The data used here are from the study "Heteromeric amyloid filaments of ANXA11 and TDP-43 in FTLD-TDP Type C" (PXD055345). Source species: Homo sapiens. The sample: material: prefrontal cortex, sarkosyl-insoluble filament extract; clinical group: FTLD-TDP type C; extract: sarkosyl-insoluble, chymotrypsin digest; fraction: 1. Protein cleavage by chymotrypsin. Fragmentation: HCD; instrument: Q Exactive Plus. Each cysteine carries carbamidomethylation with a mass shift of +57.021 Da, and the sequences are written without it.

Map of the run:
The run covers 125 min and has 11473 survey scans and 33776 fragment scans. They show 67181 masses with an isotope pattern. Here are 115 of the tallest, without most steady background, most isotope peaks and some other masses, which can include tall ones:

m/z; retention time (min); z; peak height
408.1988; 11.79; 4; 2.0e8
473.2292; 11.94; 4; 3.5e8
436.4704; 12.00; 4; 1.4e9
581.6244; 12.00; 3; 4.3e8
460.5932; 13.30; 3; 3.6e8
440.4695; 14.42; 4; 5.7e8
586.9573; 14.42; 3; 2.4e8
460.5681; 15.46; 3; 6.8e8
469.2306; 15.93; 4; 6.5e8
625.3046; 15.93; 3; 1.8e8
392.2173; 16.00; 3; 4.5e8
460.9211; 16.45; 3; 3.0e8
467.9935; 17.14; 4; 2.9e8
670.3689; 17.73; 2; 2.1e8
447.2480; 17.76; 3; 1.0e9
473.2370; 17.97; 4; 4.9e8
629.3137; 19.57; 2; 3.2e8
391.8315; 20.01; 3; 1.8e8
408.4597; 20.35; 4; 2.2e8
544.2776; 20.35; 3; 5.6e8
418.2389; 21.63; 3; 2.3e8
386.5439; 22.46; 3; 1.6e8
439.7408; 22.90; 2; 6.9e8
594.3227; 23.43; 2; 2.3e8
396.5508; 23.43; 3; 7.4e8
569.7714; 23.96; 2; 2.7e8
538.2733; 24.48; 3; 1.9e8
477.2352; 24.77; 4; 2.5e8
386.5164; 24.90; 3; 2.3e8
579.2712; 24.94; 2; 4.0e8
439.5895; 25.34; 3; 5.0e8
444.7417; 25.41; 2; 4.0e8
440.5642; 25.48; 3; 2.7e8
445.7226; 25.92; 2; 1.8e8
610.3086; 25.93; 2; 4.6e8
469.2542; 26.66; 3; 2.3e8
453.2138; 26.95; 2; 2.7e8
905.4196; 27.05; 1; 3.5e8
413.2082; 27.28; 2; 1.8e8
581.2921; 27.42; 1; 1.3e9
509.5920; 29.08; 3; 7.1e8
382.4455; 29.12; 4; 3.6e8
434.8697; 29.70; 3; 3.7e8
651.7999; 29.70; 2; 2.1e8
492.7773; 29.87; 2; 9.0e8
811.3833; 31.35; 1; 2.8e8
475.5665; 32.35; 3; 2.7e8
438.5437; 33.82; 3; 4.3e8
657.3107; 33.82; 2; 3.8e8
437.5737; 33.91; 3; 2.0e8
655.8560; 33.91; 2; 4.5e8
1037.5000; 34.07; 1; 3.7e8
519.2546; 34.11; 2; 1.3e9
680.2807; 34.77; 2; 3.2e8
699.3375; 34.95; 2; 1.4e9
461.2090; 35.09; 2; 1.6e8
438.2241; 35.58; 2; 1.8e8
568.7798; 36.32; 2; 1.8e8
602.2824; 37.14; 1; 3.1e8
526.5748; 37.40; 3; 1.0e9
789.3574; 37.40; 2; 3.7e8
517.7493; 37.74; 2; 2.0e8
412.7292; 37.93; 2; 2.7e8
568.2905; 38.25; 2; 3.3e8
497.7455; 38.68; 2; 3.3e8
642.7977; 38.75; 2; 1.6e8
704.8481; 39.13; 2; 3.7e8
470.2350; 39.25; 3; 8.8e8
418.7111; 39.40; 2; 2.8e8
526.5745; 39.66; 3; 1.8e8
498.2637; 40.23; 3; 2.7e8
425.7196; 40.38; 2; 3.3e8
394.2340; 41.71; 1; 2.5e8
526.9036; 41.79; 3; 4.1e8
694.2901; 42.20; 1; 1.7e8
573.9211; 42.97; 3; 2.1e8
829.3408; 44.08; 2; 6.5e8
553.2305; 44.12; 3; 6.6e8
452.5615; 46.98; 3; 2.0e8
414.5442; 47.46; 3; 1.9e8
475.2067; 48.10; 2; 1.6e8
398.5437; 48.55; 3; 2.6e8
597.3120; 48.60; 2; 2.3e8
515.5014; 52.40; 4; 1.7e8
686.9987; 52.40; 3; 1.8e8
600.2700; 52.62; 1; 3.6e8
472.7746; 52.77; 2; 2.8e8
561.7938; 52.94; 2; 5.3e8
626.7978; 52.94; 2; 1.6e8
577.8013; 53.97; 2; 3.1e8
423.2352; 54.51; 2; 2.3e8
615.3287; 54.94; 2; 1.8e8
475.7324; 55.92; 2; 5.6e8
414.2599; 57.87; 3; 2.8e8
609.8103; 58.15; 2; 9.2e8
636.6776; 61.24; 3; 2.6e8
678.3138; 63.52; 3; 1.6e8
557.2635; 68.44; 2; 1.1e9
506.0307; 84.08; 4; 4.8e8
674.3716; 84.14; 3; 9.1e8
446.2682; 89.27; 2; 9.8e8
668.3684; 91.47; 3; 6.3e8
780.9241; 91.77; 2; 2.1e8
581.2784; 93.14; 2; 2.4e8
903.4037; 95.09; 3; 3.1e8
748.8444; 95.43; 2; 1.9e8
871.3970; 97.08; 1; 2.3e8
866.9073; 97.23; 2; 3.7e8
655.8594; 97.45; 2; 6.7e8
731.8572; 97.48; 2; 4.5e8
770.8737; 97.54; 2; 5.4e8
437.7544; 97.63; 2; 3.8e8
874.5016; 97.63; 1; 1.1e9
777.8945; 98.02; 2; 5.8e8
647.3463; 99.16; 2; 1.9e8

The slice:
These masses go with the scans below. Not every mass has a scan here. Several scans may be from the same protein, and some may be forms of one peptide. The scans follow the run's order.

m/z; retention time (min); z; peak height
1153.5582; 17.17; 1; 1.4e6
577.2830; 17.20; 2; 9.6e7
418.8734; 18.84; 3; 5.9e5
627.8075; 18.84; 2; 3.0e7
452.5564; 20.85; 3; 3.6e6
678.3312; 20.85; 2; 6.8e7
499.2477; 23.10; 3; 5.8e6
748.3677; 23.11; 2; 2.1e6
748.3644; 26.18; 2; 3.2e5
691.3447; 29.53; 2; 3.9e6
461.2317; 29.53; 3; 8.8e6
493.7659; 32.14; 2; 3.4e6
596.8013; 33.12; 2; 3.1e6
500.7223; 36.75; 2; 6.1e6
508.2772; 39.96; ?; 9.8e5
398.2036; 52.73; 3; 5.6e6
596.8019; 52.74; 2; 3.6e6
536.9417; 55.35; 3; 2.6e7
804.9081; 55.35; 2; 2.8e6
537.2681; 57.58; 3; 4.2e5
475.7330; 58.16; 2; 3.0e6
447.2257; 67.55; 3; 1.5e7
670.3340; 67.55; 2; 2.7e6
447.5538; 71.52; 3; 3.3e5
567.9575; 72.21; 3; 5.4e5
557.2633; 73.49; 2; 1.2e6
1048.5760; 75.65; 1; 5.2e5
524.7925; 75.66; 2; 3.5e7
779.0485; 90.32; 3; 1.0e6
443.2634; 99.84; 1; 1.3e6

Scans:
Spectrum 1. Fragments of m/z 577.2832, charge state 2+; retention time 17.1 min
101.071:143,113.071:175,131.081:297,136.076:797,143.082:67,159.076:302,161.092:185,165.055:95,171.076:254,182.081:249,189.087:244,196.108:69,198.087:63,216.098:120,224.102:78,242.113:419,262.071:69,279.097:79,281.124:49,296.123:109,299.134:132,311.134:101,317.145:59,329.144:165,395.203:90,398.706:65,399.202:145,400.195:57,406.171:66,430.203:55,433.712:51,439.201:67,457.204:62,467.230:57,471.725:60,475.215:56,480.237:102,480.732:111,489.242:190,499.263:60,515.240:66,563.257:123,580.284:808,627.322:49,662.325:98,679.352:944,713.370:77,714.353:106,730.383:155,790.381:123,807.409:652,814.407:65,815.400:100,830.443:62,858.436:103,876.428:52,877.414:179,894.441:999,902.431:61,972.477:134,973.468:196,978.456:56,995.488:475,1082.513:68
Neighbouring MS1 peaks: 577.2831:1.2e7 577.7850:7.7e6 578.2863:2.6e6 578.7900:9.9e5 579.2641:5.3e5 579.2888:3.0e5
Peak annotations: {"182.081": "y1", "296.123": "y2", "580.284": "y4", "679.352": "y5", "807.409": "y6", "894.441": "y7", "995.488": "y8", "1082.513": "y9", "159.076": "b2", "475.215": "b5", "730.383": "b7", "858.436": "b8", "972.477": "b9", "279.097": "y2-NH3", "406.171": "y3-H2O", "563.257": "y4-NH3", "662.325": "y5-NH3", "790.381": "y6-NH3", "876.428": "y7-H2O", "877.414": "y7-NH3", "978.456": "y8-NH3", "489.242": "y8-H2O 2+", "242.113": "b3-H2O", "329.144": "b4-H2O", "457.204": "b5-H2O", "131.081": "a2", "830.443": "a8", "161.092": "internal ST-CO", "171.076": "internal ST-H2O", "189.087": "internal ST", "198.087": "internal SQ-H2O", "216.098": "internal SQ", "299.134": "internal TSQ-H2O", "317.145": "internal TSQ", "101.071": "imm(Q)", "136.076": "imm(Y)"}
Suggested sequence: ASTSQVRQNY (confident, 99%)
Protein: Ferritin heavy chain (FTH1, P02794)

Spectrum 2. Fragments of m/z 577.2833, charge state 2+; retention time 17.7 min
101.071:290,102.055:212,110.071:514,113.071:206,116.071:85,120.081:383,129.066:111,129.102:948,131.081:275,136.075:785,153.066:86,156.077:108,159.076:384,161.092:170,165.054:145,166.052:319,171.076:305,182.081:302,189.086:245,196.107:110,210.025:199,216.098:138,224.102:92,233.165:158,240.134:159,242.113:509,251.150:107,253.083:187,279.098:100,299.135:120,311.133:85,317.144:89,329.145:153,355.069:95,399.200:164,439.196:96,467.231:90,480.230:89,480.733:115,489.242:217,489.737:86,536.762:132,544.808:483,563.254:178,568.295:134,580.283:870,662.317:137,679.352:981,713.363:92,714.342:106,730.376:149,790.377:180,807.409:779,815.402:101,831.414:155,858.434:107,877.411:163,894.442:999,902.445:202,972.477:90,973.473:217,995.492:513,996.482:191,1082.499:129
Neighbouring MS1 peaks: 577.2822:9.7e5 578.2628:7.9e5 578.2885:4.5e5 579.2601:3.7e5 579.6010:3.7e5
The same precursor as scan 1. The peaks in common include that scan's b8, b9, y1, y4, y5, y6, y7 and y8.
Peak annotations: {"182.081": "y1", "580.283": "y4", "679.352": "y5", "807.409": "y6", "894.442": "y7", "995.492": "y8", "159.076": "b2", "730.376": "b7", "858.434": "b8", "972.477": "b9", "279.098": "y2-NH3", "563.254": "y4-NH3", "790.377": "y6-NH3", "877.411": "y7-NH3", "489.242": "y8-H2O 2+", "489.737": "y8-NH3 2+", "242.113": "b3-H2O", "329.145": "b4-H2O", "713.363": "b7-NH3", "131.081": "a2", "161.092": "internal ST-CO", "171.076": "internal ST-H2O", "189.086": "internal ST", "216.098": "internal SQ", "299.135": "internal TSQ-H2O", "317.144": "internal TSQ", "101.071": "imm(Q)", "136.075": "imm(Y)"}
Suggested sequence: ASTSQVRQNY (confident, 99%)
Protein: Ferritin heavy chain (FTH1, P02794)

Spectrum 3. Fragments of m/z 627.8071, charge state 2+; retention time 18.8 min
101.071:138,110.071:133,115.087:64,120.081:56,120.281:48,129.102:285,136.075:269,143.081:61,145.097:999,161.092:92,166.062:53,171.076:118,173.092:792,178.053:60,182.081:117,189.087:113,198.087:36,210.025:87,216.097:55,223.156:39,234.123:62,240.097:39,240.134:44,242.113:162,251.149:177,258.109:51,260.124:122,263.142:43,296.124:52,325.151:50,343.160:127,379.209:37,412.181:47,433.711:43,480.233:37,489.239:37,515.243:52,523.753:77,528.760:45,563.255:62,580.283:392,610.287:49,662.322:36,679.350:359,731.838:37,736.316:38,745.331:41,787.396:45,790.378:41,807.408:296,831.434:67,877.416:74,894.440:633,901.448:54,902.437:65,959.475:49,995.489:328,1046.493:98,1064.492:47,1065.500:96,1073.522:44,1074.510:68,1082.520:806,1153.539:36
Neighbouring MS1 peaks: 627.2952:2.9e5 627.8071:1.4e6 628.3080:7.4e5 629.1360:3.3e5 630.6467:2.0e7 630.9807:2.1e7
Against scan 2, the neutral mass is about 101.05 Da heavier. Recurring here: that scan's y1, y4, y5, y6, y7 and y8. Shifted by that mass: that scan's b2 to 260.124 (b3 here), b7 to 831.434 (b8 here), b9 to 1073.522 (b10 here).
Peak annotations: {"182.081": "y1", "296.124": "y2", "580.283": "y4", "679.350": "y5", "807.408": "y6", "894.440": "y7", "995.489": "y8", "1082.520": "y9", "173.092": "b2", "260.124": "b3", "831.434": "b8", "1073.522": "b10", "563.255": "y4-NH3", "662.322": "y5-NH3", "790.378": "y6-NH3", "877.416": "y7-NH3", "489.239": "y8-H2O 2+", "1065.500": "y9-NH3", "242.113": "b3-H2O", "343.160": "b4-H2O", "528.760": "b10-NH3 2+", "145.097": "a2", "161.092": "internal ST-CO", "171.076": "internal ST-H2O", "189.087": "internal ST", "198.087": "internal SQ-H2O", "216.097": "internal SQ", "101.071": "imm(Q)", "136.075": "imm(Y)"}
Suggested sequence: TASTSQVRQNY (confident, 99%)
Protein: Ferritin heavy chain (FTH1, P02794)

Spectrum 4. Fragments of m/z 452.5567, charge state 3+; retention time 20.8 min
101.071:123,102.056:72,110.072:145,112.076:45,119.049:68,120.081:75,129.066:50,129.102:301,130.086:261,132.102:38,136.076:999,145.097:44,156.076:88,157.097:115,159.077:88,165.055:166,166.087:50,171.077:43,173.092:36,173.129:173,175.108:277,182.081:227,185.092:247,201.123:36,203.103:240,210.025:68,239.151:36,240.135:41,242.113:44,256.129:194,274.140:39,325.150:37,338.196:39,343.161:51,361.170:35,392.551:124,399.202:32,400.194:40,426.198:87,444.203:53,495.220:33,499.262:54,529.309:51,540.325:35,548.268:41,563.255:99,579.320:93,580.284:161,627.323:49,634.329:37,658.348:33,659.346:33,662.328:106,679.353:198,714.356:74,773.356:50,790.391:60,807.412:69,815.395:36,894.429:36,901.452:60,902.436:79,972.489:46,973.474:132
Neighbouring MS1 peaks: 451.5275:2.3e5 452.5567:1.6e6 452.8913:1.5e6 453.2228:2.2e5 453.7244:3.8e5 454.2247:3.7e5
Compared with scan 3, this peptide measures about 101.05 Da heavier. The peaks in common include that scan's y1, y4, y5 and y6. Shifted by that mass: scan 3's b2 to 274.140 (b3 here), b3 to 361.170 (b4 here).
Peak annotations: {"182.081": "y1", "580.284": "y4", "679.353": "y5", "807.412": "y6", "203.103": "b2", "274.140": "b3", "361.170": "b4", "563.255": "y4-NH3", "662.328": "y5-NH3", "790.391": "y6-NH3", "185.092": "b2-H2O", "256.129": "b3-H2O", "343.161": "b4-H2O", "175.108": "a2", "145.097": "internal TA-CO", "159.077": "internal AS", "173.092": "internal TA", "101.071": "imm(Q)", "136.076": "imm(Y)"}
Suggested sequence: TTASTSQVRQNY (confident, 99%)
Protein: Ferritin heavy chain (FTH1, P02794)

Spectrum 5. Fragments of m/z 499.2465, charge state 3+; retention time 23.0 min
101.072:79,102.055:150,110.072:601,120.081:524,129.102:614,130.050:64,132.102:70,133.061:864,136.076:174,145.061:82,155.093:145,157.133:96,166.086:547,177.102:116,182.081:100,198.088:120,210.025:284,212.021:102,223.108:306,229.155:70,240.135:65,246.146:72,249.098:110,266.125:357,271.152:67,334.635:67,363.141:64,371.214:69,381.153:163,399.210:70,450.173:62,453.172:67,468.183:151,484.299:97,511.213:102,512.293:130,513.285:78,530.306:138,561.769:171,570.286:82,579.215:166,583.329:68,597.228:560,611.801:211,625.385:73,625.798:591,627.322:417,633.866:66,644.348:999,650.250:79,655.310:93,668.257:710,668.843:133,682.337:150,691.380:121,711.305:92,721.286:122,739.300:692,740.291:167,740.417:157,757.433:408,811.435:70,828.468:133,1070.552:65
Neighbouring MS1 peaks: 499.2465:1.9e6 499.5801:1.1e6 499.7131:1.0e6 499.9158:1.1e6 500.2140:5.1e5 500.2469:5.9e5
Peak annotations: {"133.061": "y1", "246.146": "y2", "530.306": "y4", "644.348": "y5", "757.433": "y6", "828.468": "y7", "266.125": "b2", "381.153": "b3", "468.183": "b4", "597.228": "b5", "334.635": "b6 2+", "739.300": "b7", "561.769": "b10 2+", "625.798": "b11 2+", "682.337": "b12 2+", "512.293": "y4-H2O", "627.322": "y5-NH3", "811.435": "y7-NH3", "249.098": "b2-NH3", "363.141": "b3-H2O", "450.173": "b4-H2O", "579.215": "b5-H2O", "650.250": "b6-H2O", "721.286": "b7-H2O", "711.305": "a7", "271.152": "internal NR", "399.210": "internal NRQ", "101.072": "imm(Q)", "102.055": "imm(E)", "110.072": "imm(H)"}
Suggested sequence: HQDSEAAINRQIN (confident, 99%)
Protein: Ferritin heavy chain (FTH1, P02794)

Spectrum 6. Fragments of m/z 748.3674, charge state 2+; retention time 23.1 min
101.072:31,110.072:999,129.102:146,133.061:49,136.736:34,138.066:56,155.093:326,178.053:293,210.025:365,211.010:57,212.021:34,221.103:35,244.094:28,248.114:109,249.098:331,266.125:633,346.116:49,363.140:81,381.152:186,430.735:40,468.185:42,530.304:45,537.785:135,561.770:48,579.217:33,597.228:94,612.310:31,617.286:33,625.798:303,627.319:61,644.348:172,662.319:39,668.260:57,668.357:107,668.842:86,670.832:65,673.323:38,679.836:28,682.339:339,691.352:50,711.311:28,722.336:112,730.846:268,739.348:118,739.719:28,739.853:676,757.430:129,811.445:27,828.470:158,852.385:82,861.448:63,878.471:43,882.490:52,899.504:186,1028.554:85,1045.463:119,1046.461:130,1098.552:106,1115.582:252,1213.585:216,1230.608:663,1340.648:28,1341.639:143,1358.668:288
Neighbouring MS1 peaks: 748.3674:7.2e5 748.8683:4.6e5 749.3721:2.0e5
Same neutral mass as scan 5, at another charge and at about the same time. Shared peaks include that scan's b10 2+, b11 2+, b12 2+, y1, y4, y5, y6 and y7.
Peak annotations: {"133.061": "y1", "530.304": "y4", "644.348": "y5", "757.430": "y6", "828.470": "y7", "899.504": "y8", "1028.554": "y9", "1115.582": "y10", "1230.608": "y11", "1358.668": "y12", "679.836": "y12 2+", "266.125": "b2", "381.152": "b3", "468.185": "b4", "597.228": "b5", "668.260": "b6", "852.385": "b8", "561.770": "b10 2+", "625.798": "b11 2+", "682.339": "b12 2+", "627.319": "y5-NH3", "811.445": "y7-NH3", "1098.552": "y10-NH3", "1213.585": "y11-NH3", "1340.648": "y12-H2O", "1341.639": "y12-NH3", "670.832": "y12-H2O 2+", "248.114": "b2-H2O", "249.098": "b2-NH3", "363.140": "b3-H2O", "579.217": "b5-H2O", "617.286": "b11-NH3 2+", "739.853": "parent-NH3 2+", "244.094": "internal QD", "101.072": "imm(Q)", "110.072": "imm(H)"}
Suggested sequence: HQDSEAAINRQIN (confident, 99%)
Protein: Ferritin heavy chain (FTH1, P02794)

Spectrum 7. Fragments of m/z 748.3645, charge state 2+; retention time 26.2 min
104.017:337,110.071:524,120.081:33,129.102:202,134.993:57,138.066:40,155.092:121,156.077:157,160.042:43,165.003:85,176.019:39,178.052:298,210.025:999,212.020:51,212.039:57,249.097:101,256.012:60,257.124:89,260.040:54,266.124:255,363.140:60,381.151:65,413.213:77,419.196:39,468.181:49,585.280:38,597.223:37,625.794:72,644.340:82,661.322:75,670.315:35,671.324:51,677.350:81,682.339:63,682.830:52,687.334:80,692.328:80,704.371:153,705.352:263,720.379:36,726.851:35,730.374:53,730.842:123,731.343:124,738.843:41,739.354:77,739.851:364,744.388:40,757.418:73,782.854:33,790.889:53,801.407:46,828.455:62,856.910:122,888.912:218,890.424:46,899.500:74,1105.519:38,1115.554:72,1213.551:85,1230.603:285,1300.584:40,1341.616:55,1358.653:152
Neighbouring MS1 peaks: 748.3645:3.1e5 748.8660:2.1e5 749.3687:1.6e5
The same neutral mass as scan 5, at another charge, but 3 min later. Shared peaks include scan 5's b3, b4, b5, b11 2+, b12 2+, y5, y6 and y7.
Peak annotations: {"644.340": "y5", "757.418": "y6", "828.455": "y7", "899.500": "y8", "1115.554": "y10", "1230.603": "y11", "1358.653": "y12", "266.124": "b2", "381.151": "b3", "468.181": "b4", "597.223": "b5", "625.794": "b11 2+", "682.339": "b12 2+", "1213.551": "y11-NH3", "1341.616": "y12-NH3", "671.324": "y12-NH3 2+", "249.097": "b2-NH3", "363.140": "b3-H2O", "739.354": "parent-H2O 2+", "739.851": "parent-NH3 2+", "110.071": "imm(H)"}
Suggested sequence: HQDSEAAINRQIN (confident, 99%)
Protein: Ferritin heavy chain (FTH1, P02794)

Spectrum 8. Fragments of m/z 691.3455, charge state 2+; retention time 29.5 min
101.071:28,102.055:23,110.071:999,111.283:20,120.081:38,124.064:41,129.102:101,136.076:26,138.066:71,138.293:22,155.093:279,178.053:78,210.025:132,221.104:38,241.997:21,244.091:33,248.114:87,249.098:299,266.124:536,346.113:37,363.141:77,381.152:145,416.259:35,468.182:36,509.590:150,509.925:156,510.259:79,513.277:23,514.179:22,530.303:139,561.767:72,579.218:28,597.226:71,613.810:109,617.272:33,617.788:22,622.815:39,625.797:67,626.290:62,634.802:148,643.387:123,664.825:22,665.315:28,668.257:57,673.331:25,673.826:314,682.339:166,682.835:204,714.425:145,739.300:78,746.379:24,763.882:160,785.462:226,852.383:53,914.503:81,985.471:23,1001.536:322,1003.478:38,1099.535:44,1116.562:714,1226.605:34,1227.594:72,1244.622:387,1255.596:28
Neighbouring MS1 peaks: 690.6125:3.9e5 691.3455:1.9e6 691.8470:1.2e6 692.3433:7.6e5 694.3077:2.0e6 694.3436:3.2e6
Against scan 7, the neutral mass is about 114.04 Da lighter. Recurring here: that scan's b2, b3, b4, b5 and b11 2+. Moved by the same mass: scan 7's y5 to 530.303 (y4 here), y6 to 643.387 (y5 here), y7 to 714.425 (y6 here), y8 to 785.462 (y7 here), y10 to 1001.536 (y9 here).
Peak annotations: {"416.259": "y3", "530.303": "y4", "643.387": "y5", "714.425": "y6", "785.462": "y7", "914.503": "y8", "1001.536": "y9", "1116.562": "y10", "1244.622": "y11", "622.815": "y11 2+", "266.124": "b2", "381.152": "b3", "468.182": "b4", "597.226": "b5", "668.257": "b6", "739.300": "b7", "852.383": "b8", "561.767": "b10 2+", "625.797": "b11 2+", "513.277": "y4-NH3", "1099.535": "y10-NH3", "1226.605": "y11-H2O", "1227.594": "y11-NH3", "613.810": "y11-H2O 2+", "248.114": "b2-H2O", "249.098": "b2-NH3", "363.141": "b3-H2O", "579.218": "b5-H2O", "682.339": "parent-H2O 2+", "682.835": "parent-NH3 2+", "244.091": "internal QD", "101.071": "imm(Q)", "102.055": "imm(E)", "110.071": "imm(H)"}
Suggested sequence: HQDSEAAINRQI (confident, 99%)
Protein: Ferritin heavy chain (FTH1, P02794)

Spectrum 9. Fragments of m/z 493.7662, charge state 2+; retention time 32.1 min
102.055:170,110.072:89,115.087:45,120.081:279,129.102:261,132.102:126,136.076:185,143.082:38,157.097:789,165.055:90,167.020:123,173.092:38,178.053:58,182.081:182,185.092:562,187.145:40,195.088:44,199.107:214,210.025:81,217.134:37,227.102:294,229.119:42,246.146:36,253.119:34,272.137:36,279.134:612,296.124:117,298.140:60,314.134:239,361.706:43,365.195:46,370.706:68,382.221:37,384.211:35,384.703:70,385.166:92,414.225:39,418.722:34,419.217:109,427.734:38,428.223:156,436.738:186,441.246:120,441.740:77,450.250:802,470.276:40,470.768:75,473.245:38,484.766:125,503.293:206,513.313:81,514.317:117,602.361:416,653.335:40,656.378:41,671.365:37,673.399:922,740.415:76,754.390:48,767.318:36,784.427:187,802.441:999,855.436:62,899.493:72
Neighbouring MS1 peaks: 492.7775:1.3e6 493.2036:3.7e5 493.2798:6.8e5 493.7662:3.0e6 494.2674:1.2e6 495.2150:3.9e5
Peak annotations: {"132.102": "y1", "503.293": "y4", "602.361": "y5", "673.399": "y6", "802.441": "y7", "899.493": "y8", "450.250": "y8 2+", "185.092": "b2", "314.134": "b3", "754.390": "b7", "855.436": "b8", "428.223": "b8 2+", "656.378": "y6-NH3", "784.427": "y7-H2O", "441.246": "y8-H2O 2+", "441.740": "y8-NH3 2+", "296.124": "b3-H2O", "419.217": "b8-H2O 2+", "157.097": "a2", "484.766": "parent-H2O 2+", "199.107": "internal PE-CO", "227.102": "internal PE", "298.140": "internal PEA", "102.055": "imm(E)"}
Suggested sequence: SPEAVRNTL (confident, 99%)
Protein: Glutaminase kidney isoform, mitochondrial (GLS, O94925)

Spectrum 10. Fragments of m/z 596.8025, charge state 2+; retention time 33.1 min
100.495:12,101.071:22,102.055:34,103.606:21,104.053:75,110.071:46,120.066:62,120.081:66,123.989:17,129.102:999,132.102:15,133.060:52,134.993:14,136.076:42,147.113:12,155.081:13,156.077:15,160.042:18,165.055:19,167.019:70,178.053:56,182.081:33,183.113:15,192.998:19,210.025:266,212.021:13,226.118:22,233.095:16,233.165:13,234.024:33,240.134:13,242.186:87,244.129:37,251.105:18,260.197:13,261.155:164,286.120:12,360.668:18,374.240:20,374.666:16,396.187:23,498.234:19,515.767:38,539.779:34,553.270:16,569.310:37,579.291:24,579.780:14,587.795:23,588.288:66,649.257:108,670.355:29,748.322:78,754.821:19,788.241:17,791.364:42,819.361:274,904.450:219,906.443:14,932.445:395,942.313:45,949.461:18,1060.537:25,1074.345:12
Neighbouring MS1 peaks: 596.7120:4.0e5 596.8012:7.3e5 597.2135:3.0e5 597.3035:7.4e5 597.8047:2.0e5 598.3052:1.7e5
Peak annotations: {"133.060": "y1", "261.155": "y2", "374.240": "y3", "649.257": "b5", "748.322": "b6", "374.666": "b6 2+", "819.361": "b7", "932.445": "b8", "1060.537": "b9", "244.129": "y2-NH3", "791.364": "a7", "904.450": "a8", "587.795": "parent-H2O 2+", "588.288": "parent-NH3 2+", "120.081": "imm(F)"}
Suggested sequence: FDRDDVALKN (confident, 99%)
Protein: Ferritin heavy chain (FTH1, P02794)

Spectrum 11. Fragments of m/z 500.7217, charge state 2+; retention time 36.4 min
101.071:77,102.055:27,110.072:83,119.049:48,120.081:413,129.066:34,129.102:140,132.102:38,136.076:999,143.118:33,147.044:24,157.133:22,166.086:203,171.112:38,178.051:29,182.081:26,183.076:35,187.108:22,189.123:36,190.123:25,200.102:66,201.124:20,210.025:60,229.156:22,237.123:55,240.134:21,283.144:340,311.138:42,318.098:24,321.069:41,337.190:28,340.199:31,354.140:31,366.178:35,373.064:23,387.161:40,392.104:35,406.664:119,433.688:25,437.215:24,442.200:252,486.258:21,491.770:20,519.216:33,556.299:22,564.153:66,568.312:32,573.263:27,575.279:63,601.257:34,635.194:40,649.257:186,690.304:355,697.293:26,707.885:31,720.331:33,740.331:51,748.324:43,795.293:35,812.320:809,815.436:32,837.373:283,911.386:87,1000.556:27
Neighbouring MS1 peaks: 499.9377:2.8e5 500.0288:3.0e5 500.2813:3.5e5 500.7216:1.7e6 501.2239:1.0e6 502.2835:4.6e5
Peak annotations: {"189.123": "y2", "575.279": "y5", "690.304": "y6", "837.373": "y7", "311.138": "b2", "697.293": "b5", "812.320": "b6", "406.664": "b6 2+", "911.386": "b7", "171.112": "y2-H2O", "795.293": "b6-NH3", "283.144": "a2", "387.161": "internal DRD", "120.081": "imm(F)", "136.076": "imm(Y)"}
Suggested sequence: YFDRDDVA (confident, 99%)
Protein: Ferritin heavy chain (FTH1, P02794) (or a close relative)

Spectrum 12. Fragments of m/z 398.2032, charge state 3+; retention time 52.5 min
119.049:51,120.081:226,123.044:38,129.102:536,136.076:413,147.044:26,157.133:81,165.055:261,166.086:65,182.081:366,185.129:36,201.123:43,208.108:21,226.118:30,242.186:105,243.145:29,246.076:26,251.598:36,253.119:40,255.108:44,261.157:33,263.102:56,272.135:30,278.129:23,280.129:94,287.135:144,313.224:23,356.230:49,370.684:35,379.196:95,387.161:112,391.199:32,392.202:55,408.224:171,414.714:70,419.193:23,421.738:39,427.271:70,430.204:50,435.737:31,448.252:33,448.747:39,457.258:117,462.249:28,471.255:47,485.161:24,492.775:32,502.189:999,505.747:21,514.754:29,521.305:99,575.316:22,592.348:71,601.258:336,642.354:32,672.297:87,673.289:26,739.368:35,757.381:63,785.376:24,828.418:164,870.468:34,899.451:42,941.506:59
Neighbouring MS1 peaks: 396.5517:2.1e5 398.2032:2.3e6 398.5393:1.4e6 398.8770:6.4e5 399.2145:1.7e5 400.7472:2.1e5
Peak annotations: {"166.086": "y1", "280.129": "y2", "408.224": "y3", "521.305": "y4", "261.157": "y4 2+", "592.348": "y5", "272.135": "b2", "387.161": "b3", "502.189": "b4", "251.598": "b4 2+", "601.258": "b5", "672.297": "b6", "785.376": "b7", "263.102": "y2-NH3", "391.199": "y3-NH3", "575.316": "y5-NH3", "255.108": "b2-NH3", "485.161": "b4-NH3", "505.747": "b9-NH3 2+", "392.202": "parent-H2O 3+", "157.133": "internal AL-CO", "185.129": "internal AL", "242.186": "internal LK", "243.145": "internal KN", "313.224": "internal ALK", "356.230": "internal LKN", "120.081": "imm(F)"}
Suggested sequence: DRDDVALKNF (confident, 99%)
Protein: Ferritin heavy chain (FTH1, P02794)
Likely interfering peptide: KRLDEDLAAY [z=3] - y1 182.081, y2 253.119, b5 642.354, b6 757.381, b7 870.468, b8 941.506

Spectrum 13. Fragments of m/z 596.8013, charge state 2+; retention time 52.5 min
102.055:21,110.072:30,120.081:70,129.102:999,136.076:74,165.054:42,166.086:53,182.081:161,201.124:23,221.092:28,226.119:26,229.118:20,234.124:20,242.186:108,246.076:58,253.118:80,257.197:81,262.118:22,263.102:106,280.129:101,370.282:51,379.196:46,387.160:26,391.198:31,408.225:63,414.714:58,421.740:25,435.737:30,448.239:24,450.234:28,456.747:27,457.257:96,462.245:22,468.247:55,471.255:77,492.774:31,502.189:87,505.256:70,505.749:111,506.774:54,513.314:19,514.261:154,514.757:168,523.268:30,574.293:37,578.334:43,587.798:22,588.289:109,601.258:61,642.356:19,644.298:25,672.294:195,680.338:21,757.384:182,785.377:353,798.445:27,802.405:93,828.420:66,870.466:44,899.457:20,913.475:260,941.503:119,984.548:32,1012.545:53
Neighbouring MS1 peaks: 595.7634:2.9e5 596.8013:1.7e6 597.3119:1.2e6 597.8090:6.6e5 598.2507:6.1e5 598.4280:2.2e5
Same neutral mass as scan 12, at another charge and at about the same time. The peaks in common include scan 12's b3, b4, b5, b6, b7, y1, y2 and y3.
Peak annotations: {"166.086": "y1", "280.129": "y2", "408.225": "y3", "387.160": "b3", "502.189": "b4", "601.258": "b5", "672.294": "b6", "785.377": "b7", "913.475": "b8", "514.261": "b9 2+", "262.118": "y2-H2O", "263.102": "y2-NH3", "391.198": "y3-NH3", "448.239": "b8-H2O 2+", "505.256": "b9-H2O 2+", "505.749": "b9-NH3 2+", "644.298": "a6", "757.384": "a7", "587.798": "parent-H2O 2+", "588.289": "parent-NH3 2+", "120.081": "imm(F)"}
Suggested sequence: DRDDVALKNF (confident, 99%)
Protein: Ferritin heavy chain (FTH1, P02794)

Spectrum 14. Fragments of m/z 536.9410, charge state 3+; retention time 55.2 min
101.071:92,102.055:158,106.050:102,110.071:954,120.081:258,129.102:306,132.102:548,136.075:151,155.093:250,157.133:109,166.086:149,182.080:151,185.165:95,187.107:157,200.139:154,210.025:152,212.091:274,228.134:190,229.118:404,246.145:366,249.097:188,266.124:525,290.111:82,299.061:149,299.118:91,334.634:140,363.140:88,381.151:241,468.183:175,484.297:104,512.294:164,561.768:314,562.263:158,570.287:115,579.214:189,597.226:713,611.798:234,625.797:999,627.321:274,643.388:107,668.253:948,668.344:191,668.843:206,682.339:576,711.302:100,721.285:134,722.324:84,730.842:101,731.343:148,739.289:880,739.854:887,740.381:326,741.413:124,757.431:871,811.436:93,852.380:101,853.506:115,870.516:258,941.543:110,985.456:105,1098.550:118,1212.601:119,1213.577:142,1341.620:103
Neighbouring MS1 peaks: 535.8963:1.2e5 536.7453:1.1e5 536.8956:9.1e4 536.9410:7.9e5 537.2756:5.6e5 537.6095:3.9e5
Against scan 6, this peptide measures about 113.08 Da heavier. Recurring here: scan 6's b2, b3, b4, b5, b8, b10 2+, b11 2+ and b12 2+. Moved by the same mass: scan 6's y1 to 246.145 (y2 here), y4 to 643.388 (y5 here), y5 to 757.431 (y6 here), y6 to 870.516 (y7 here), y7 to 941.543 (y8 here).
Peak annotations: {"132.102": "y1", "246.145": "y2", "643.388": "y5", "757.431": "y6", "870.516": "y7", "941.543": "y8", "266.124": "b2", "381.151": "b3", "468.183": "b4", "597.226": "b5", "299.118": "b5 2+", "334.634": "b6 2+", "852.380": "b8", "561.768": "b10 2+", "625.797": "b11 2+", "682.339": "b12 2+", "228.134": "y2-H2O", "229.118": "y2-NH3", "249.097": "b2-NH3", "363.140": "b3-H2O", "579.214": "b5-H2O", "290.111": "b5-H2O 2+", "721.285": "b7-H2O", "730.842": "b13-NH3 2+", "512.294": "internal INRQ", "101.071": "imm(Q)", "102.055": "imm(E)", "110.071": "imm(H)", "731.343": "b13-NH3 2+ isotope"}
Suggested sequence: HQDSEAAINRQINL (confident, 99%)
Protein: Ferritin heavy chain (FTH1, P02794)

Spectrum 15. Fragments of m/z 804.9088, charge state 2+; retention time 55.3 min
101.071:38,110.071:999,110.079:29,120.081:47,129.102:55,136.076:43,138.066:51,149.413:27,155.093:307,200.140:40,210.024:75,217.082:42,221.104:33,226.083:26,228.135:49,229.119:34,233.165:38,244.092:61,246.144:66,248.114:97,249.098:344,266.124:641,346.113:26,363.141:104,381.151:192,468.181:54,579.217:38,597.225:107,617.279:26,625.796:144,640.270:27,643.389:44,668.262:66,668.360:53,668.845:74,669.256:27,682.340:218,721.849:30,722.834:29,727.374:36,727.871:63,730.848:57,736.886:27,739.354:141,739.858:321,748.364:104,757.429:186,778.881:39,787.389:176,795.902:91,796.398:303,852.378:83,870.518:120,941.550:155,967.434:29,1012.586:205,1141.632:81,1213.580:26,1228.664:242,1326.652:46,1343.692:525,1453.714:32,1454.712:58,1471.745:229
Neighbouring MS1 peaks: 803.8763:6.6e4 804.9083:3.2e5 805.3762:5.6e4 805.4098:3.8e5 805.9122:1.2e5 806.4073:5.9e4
The same neutral mass as scan 14, in a different charge state and at about the same time. The peaks in common include scan 14's b8, b11 2+, b12 2+, y2, y5, y6, y7 and y8.
Peak annotations: {"246.144": "y2", "643.389": "y5", "757.429": "y6", "870.518": "y7", "941.550": "y8", "1012.586": "y9", "1141.632": "y10", "1228.664": "y11", "1343.692": "y12", "1471.745": "y13", "266.124": "b2", "381.151": "b3", "468.181": "b4", "597.225": "b5", "668.262": "b6", "852.378": "b8", "625.796": "b11 2+", "682.340": "b12 2+", "739.354": "b13 2+", "228.135": "y2-H2O", "229.119": "y2-NH3", "1326.652": "y12-NH3", "1454.712": "y13-NH3", "727.374": "y13-H2O 2+", "727.871": "y13-NH3 2+", "248.114": "b2-H2O", "249.098": "b2-NH3", "363.141": "b3-H2O", "579.217": "b5-H2O", "617.279": "b11-NH3 2+", "730.848": "b13-NH3 2+", "640.270": "a6", "795.902": "parent-H2O 2+", "796.398": "parent-NH3 2+", "217.082": "internal SE", "244.092": "internal QD", "101.071": "imm(Q)", "110.071": "imm(H)"}
Suggested sequence: HQDSEAAINRQINL (confident, 99%)
Protein: Ferritin heavy chain (FTH1, P02794)

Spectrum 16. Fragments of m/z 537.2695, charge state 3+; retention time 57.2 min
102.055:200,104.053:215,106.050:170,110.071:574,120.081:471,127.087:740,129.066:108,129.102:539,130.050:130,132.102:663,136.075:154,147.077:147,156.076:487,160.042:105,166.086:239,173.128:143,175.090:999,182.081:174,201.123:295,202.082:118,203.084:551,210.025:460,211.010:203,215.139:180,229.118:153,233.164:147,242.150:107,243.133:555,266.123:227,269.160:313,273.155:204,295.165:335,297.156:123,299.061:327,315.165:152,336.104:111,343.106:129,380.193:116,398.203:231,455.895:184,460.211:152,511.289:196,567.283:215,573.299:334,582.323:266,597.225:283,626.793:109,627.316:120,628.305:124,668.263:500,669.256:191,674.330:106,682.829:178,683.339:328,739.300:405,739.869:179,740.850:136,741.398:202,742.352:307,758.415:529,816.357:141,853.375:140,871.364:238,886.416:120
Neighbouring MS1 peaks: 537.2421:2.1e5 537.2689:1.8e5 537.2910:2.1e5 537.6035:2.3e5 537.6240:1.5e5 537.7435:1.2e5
Against scan 15, this peptide measures about 0.98 Da heavier. The peaks in common include scan 15's b2, b5 and b6. Moved by the same mass, divided by the ion's charge: that scan's b12 2+ to 682.829, y6 to 758.415.
Peak annotations: {"132.102": "y1", "758.415": "y6", "266.123": "b2", "597.225": "b5", "668.263": "b6", "739.300": "b7", "682.829": "b12 2+", "229.118": "y2-NH3", "102.055": "imm(E)", "110.071": "imm(H)"}
Suggested sequence: HQDSEAAIN[Deamidated]RQINL (tentative, 60%); else HQDSEAAINRQ[Deamidated]INL (doubtful, 25%); else HQDSEAAINRQIN[Deamidated]L (doubtful, 5%)
Protein: Ferritin heavy chain (FTH1, P02794)

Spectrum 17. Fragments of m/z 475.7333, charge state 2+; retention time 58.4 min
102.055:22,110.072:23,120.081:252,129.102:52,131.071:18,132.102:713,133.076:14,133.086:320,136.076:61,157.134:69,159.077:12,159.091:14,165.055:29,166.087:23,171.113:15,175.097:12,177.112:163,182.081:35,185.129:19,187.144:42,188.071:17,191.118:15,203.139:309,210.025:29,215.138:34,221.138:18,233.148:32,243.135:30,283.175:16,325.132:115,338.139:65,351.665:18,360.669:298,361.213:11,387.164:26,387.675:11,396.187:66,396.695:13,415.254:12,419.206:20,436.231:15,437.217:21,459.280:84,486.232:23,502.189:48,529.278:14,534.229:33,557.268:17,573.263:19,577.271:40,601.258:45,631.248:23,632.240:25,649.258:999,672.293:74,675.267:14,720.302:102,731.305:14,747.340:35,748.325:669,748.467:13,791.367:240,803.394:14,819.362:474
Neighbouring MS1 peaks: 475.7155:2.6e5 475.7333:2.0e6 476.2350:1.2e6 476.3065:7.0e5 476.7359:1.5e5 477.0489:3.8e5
Against scan 10, the neutral mass is about 242.14 Da lighter. The peaks in common include that scan's b5, b6 and b7. Moved by the same mass: that scan's y3 to 132.102 (y1 here).
Peak annotations: {"132.102": "y1", "203.139": "y2", "803.394": "y7", "419.206": "b3", "534.229": "b4", "649.258": "b5", "325.132": "b5 2+", "748.325": "b6", "819.362": "b7", "185.129": "y2-H2O", "631.248": "b5-H2O", "731.305": "b6-NH3", "791.367": "a7", "171.113": "internal VA", "387.164": "internal DRD", "486.232": "internal RDDV", "502.189": "internal DRDD", "120.081": "imm(F)"}
Suggested sequence: FDRDDVAL (confident, 99%)
Protein: Ferritin heavy chain (FTH1, P02794) (or a close relative)

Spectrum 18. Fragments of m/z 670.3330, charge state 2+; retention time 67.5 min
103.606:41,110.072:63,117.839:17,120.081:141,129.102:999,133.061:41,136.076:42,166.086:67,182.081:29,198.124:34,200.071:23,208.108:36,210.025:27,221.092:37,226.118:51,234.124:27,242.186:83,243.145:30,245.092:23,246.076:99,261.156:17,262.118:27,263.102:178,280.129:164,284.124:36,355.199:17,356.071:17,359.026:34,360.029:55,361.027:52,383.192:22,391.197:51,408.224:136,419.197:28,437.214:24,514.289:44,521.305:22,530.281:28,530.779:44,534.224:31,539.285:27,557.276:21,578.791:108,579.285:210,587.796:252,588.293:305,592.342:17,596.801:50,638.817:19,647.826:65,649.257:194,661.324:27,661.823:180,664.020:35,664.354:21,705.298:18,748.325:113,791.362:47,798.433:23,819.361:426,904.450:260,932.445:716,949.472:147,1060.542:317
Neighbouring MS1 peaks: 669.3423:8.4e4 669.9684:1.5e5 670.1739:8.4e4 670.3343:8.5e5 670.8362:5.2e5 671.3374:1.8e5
Relative to scan 10, this peptide measures about 147.06 Da heavier. The peaks in common include scan 10's b5, b6, b7, b8 and b9. Shifted by that mass: that scan's y1 to 280.129 (y2 here), y2 to 408.224 (y3 here), y3 to 521.305 (y4 here).
Peak annotations: {"166.086": "y1", "280.129": "y2", "408.224": "y3", "521.305": "y4", "592.342": "y5", "539.285": "y9 2+", "596.801": "y10 2+", "263.102": "b2", "534.224": "b4", "649.257": "b5", "748.325": "b6", "819.361": "b7", "932.445": "b8", "1060.542": "b9", "530.779": "b9 2+", "587.796": "b10 2+", "262.118": "y2-H2O", "391.197": "y3-NH3", "530.281": "y9-H2O 2+", "588.293": "y10-NH3 2+", "245.092": "b2-H2O", "578.791": "b10-H2O 2+", "579.285": "b10-NH3 2+", "791.362": "a7", "904.450": "a8", "661.324": "parent-H2O 2+", "661.823": "parent-NH3 2+", "242.186": "internal LK", "243.145": "internal KN", "120.081": "imm(F)"}
Suggested sequence: FDRDDVALKNF (confident, 99%)
Protein: Ferritin heavy chain (FTH1, P02794)

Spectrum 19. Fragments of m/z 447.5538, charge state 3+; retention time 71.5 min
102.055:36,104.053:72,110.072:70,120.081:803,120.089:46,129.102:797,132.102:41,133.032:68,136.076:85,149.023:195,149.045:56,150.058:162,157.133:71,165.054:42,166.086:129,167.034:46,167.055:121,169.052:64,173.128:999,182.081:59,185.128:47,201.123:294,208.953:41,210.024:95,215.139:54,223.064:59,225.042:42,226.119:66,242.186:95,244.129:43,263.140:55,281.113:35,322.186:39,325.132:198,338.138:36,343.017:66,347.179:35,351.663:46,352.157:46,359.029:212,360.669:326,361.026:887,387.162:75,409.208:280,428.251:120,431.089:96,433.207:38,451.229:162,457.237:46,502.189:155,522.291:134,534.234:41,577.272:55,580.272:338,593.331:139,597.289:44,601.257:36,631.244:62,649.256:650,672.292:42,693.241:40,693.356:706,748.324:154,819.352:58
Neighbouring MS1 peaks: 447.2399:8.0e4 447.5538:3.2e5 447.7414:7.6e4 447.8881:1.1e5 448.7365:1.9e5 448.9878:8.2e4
Against scan 18, this peptide measures about 0.99 Da heavier. The peaks in common include scan 18's b4, b5, b6, b7 and y1. Shifted by that mass, divided by the ion's charge: scan 18's y2 to 281.113, y3 to 409.208, y4 to 522.291, y5 to 593.331, y10 2+ to 597.289.
Peak annotations: {"166.086": "y1", "281.113": "y2", "409.208": "y3", "522.291": "y4", "593.331": "y5", "597.289": "y10 2+", "534.234": "b4", "649.256": "b5", "325.132": "b5 2+", "748.324": "b6", "819.352": "b7", "631.244": "b5-H2O", "387.162": "internal DRD", "428.251": "internal ALKN[Deamidated]", "502.189": "internal DRDD", "120.081": "imm(F)"}
Suggested sequence: FDRDDVALKN[Deamidated]F (confident, 99%)
Protein: Ferritin heavy chain (FTH1, P02794)

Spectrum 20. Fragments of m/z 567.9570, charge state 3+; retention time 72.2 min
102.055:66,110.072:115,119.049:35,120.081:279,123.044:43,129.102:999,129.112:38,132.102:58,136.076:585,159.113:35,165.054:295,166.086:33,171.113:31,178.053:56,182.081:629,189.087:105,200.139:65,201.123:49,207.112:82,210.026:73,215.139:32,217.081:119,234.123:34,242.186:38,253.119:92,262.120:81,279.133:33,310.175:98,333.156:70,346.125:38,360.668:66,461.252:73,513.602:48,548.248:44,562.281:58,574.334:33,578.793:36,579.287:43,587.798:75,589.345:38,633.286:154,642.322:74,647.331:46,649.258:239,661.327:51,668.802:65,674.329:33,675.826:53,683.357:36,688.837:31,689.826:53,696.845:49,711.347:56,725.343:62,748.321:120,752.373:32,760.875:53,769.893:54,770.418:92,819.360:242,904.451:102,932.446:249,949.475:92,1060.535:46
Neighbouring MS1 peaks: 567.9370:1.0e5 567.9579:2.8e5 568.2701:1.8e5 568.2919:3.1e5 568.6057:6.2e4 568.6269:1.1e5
Against scan 18, this peptide measures about 362.20 Da heavier. The peaks in common include that scan's b5, b6, b7, b8, b9 and b10 2+. Shifted by that mass: scan 18's y2 to 642.322 (y5 here), y3 to 770.418 (y6 here).
Peak annotations: {"182.081": "y1", "310.175": "y2", "642.322": "y5", "770.418": "y6", "649.258": "b5", "748.321": "b6", "819.360": "b7", "932.446": "b8", "1060.535": "b9", "587.798": "b10 2+", "661.327": "b11 2+", "696.845": "b12 2+", "578.793": "b10-H2O 2+", "579.287": "b10-NH3 2+", "752.373": "b13-NH3 2+", "904.451": "a8", "562.281": "parent-NH3 3+", "171.113": "internal VA", "200.139": "internal AK", "234.123": "internal NF-CO", "242.186": "internal LK", "262.120": "internal NF", "333.156": "internal NFA", "461.252": "internal KNFA", "120.081": "imm(F)", "129.112": "imm(R)", "136.076": "imm(Y)"}
Suggested sequence: FDRDDVALKNFAKY (confident, 99%)
Protein: Ferritin heavy chain (FTH1, P02794)

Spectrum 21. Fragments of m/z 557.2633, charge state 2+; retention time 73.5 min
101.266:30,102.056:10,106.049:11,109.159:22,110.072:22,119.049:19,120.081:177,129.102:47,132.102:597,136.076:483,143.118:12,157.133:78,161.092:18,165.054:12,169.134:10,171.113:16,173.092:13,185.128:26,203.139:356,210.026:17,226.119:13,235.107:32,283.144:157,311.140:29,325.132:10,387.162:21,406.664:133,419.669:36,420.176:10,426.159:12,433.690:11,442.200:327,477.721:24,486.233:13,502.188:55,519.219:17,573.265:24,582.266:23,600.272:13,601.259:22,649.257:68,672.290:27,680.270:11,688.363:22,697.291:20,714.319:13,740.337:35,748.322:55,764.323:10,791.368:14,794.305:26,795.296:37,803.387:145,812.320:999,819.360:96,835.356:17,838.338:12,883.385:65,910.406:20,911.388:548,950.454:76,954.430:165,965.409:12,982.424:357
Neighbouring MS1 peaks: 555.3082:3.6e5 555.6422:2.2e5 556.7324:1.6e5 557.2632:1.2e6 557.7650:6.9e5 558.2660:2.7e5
Against scan 11, the neutral mass is about 113.08 Da heavier. The peaks in common include that scan's b2, b5, b6, b6 2+ and b7. Moved by the same mass: that scan's y5 to 688.363 (y6 here), y6 to 803.387 (y7 here), y7 to 950.454 (y8 here).
Peak annotations: {"132.102": "y1", "203.139": "y2", "688.363": "y6", "803.387": "y7", "950.454": "y8", "311.140": "b2", "582.266": "b4", "697.291": "b5", "812.320": "b6", "406.664": "b6 2+", "911.388": "b7", "982.424": "b8", "185.128": "y2-H2O", "680.270": "b5-NH3", "794.305": "b6-H2O", "795.296": "b6-NH3", "283.144": "a2", "954.430": "a8", "143.118": "internal VA-CO", "171.113": "internal VA", "387.162": "internal DRD", "486.233": "internal RDDV", "502.188": "internal DRDD", "120.081": "imm(F)", "136.076": "imm(Y)"}
Suggested sequence: YFDRDDVAL (confident, 99%)
Protein: Ferritin heavy chain (FTH1, P02794) (or a close relative)

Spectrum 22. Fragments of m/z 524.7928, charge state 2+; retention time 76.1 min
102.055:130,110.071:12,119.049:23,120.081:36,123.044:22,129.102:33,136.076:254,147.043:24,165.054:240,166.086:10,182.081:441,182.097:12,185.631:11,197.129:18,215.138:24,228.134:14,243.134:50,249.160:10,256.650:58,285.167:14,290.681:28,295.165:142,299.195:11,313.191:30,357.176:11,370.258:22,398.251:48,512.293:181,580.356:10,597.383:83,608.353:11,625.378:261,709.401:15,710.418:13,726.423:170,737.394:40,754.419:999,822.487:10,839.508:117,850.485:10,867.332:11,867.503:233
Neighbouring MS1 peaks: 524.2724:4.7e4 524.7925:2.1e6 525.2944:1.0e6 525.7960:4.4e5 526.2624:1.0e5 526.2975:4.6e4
Peak annotations: {"182.081": "y1", "295.165": "y2", "285.167": "b2", "398.251": "b3", "512.293": "b4", "256.650": "b4 2+", "625.378": "b5", "313.191": "b5 2+", "754.419": "b6", "867.503": "b7", "608.353": "b5-NH3", "737.394": "b6-NH3", "370.258": "a3", "597.383": "a5", "726.423": "a6", "839.508": "a7", "215.138": "internal LE-CO", "228.134": "internal IN", "243.134": "internal LE", "357.176": "internal NLE", "102.055": "imm(E)", "136.076": "imm(Y)"}
Suggested sequence: RQINLELY (confident, 99%)
Protein: Ferritin heavy chain (FTH1, P02794) (or a close relative)

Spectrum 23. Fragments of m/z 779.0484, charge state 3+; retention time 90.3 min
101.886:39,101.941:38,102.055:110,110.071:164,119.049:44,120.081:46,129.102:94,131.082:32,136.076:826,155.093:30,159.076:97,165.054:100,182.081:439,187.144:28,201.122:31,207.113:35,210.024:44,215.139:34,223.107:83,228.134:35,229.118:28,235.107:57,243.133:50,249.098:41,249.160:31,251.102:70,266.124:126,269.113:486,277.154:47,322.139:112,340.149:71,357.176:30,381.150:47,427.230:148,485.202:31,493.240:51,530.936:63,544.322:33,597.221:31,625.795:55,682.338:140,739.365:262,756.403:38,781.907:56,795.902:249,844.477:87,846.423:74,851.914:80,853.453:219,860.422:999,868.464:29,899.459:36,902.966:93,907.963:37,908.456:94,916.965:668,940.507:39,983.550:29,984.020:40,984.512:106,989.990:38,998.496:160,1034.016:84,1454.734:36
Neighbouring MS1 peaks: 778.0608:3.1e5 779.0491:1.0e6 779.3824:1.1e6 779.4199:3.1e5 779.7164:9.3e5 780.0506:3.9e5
Relative to scan 15, the neutral mass is about 726.32 Da heavier. Shared peaks include scan 15's b2, b3, b5, b11 2+, b12 2+ and b13 2+.
Peak annotations: {"182.081": "y1", "269.113": "y2", "340.149": "y3", "266.124": "b2", "381.150": "b3", "597.221": "b5", "625.795": "b11 2+", "682.338": "b12 2+", "739.365": "b13 2+", "795.902": "b14 2+", "860.422": "b15 2+", "916.965": "b16 2+", "998.496": "b17 2+", "1034.016": "b18 2+", "251.102": "y2-H2O", "322.139": "y3-H2O", "485.202": "y4-H2O", "249.098": "b2-NH3", "851.914": "b15-NH3 2+", "907.963": "b16-H2O 2+", "908.456": "b16-NH3 2+", "989.990": "b17-NH3 2+", "131.082": "internal AS-CO", "159.076": "internal AS", "207.113": "internal YA-CO", "215.139": "internal LE-CO", "228.134": "internal IN", "235.107": "internal YA", "243.133": "internal LE", "249.160": "internal LY-CO", "277.154": "internal LY", "357.176": "internal NLE", "102.055": "imm(E)", "110.071": "imm(H)", "136.076": "imm(Y)"}
Suggested sequence: HQDSEAAINRQINLELYASY (confident, 99%)
Protein: Ferritin heavy chain (FTH1, P02794)

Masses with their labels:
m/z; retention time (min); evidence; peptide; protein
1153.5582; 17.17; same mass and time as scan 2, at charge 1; ASTSQVRQNY; FTH1
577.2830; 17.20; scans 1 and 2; ASTSQVRQNY; FTH1
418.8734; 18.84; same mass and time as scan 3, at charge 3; TASTSQVRQNY; FTH1
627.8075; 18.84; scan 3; TASTSQVRQNY; FTH1
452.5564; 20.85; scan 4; TTASTSQVRQNY; FTH1
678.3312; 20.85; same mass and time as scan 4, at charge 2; TTASTSQVRQNY; FTH1
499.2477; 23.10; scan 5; HQDSEAAINRQIN; FTH1
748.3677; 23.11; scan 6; HQDSEAAINRQIN; FTH1
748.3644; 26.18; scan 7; HQDSEAAINRQIN; FTH1
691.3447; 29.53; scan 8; HQDSEAAINRQI; FTH1
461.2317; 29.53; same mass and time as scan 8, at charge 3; HQDSEAAINRQI; FTH1
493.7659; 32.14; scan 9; SPEAVRNTL; GLS
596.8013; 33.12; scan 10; FDRDDVALKN; FTH1
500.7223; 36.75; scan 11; YFDRDDVA; FTH1 (or a close relative)
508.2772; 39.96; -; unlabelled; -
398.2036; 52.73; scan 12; DRDDVALKNF; FTH1
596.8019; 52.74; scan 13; DRDDVALKNF; FTH1
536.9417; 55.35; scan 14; HQDSEAAINRQINL; FTH1
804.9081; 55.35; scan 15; HQDSEAAINRQINL; FTH1
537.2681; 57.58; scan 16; HQDSEAAIN[Deamidated]RQINL (site uncertain); FTH1
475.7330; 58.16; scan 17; FDRDDVAL; FTH1 (or a close relative)
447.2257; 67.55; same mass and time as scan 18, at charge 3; FDRDDVALKNF; FTH1
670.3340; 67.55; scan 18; FDRDDVALKNF; FTH1
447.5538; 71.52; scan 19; FDRDDVALKN[Deamidated]F; FTH1
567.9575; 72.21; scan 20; FDRDDVALKNFAKY; FTH1
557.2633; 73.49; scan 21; YFDRDDVAL; FTH1 (or a close relative)
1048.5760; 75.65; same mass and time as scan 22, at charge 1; RQINLELY; FTH1 (or a close relative)
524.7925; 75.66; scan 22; RQINLELY; FTH1 (or a close relative)
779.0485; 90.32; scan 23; HQDSEAAINRQINLELYASY; FTH1
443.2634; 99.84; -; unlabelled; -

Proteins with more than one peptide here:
- Scans 1, 2, 3, 4, 5, 6, 7, 8, 10, 11, 12, 13, 14, 15, 16, 17, 18, 19, 20, 21, 22 and 23: 15 peptides of Ferritin heavy chain (FTH1, P02794). These scans cover residues 2-33 and 41-55 of its 183 residues. 4 of the peptides could also come from a close relative.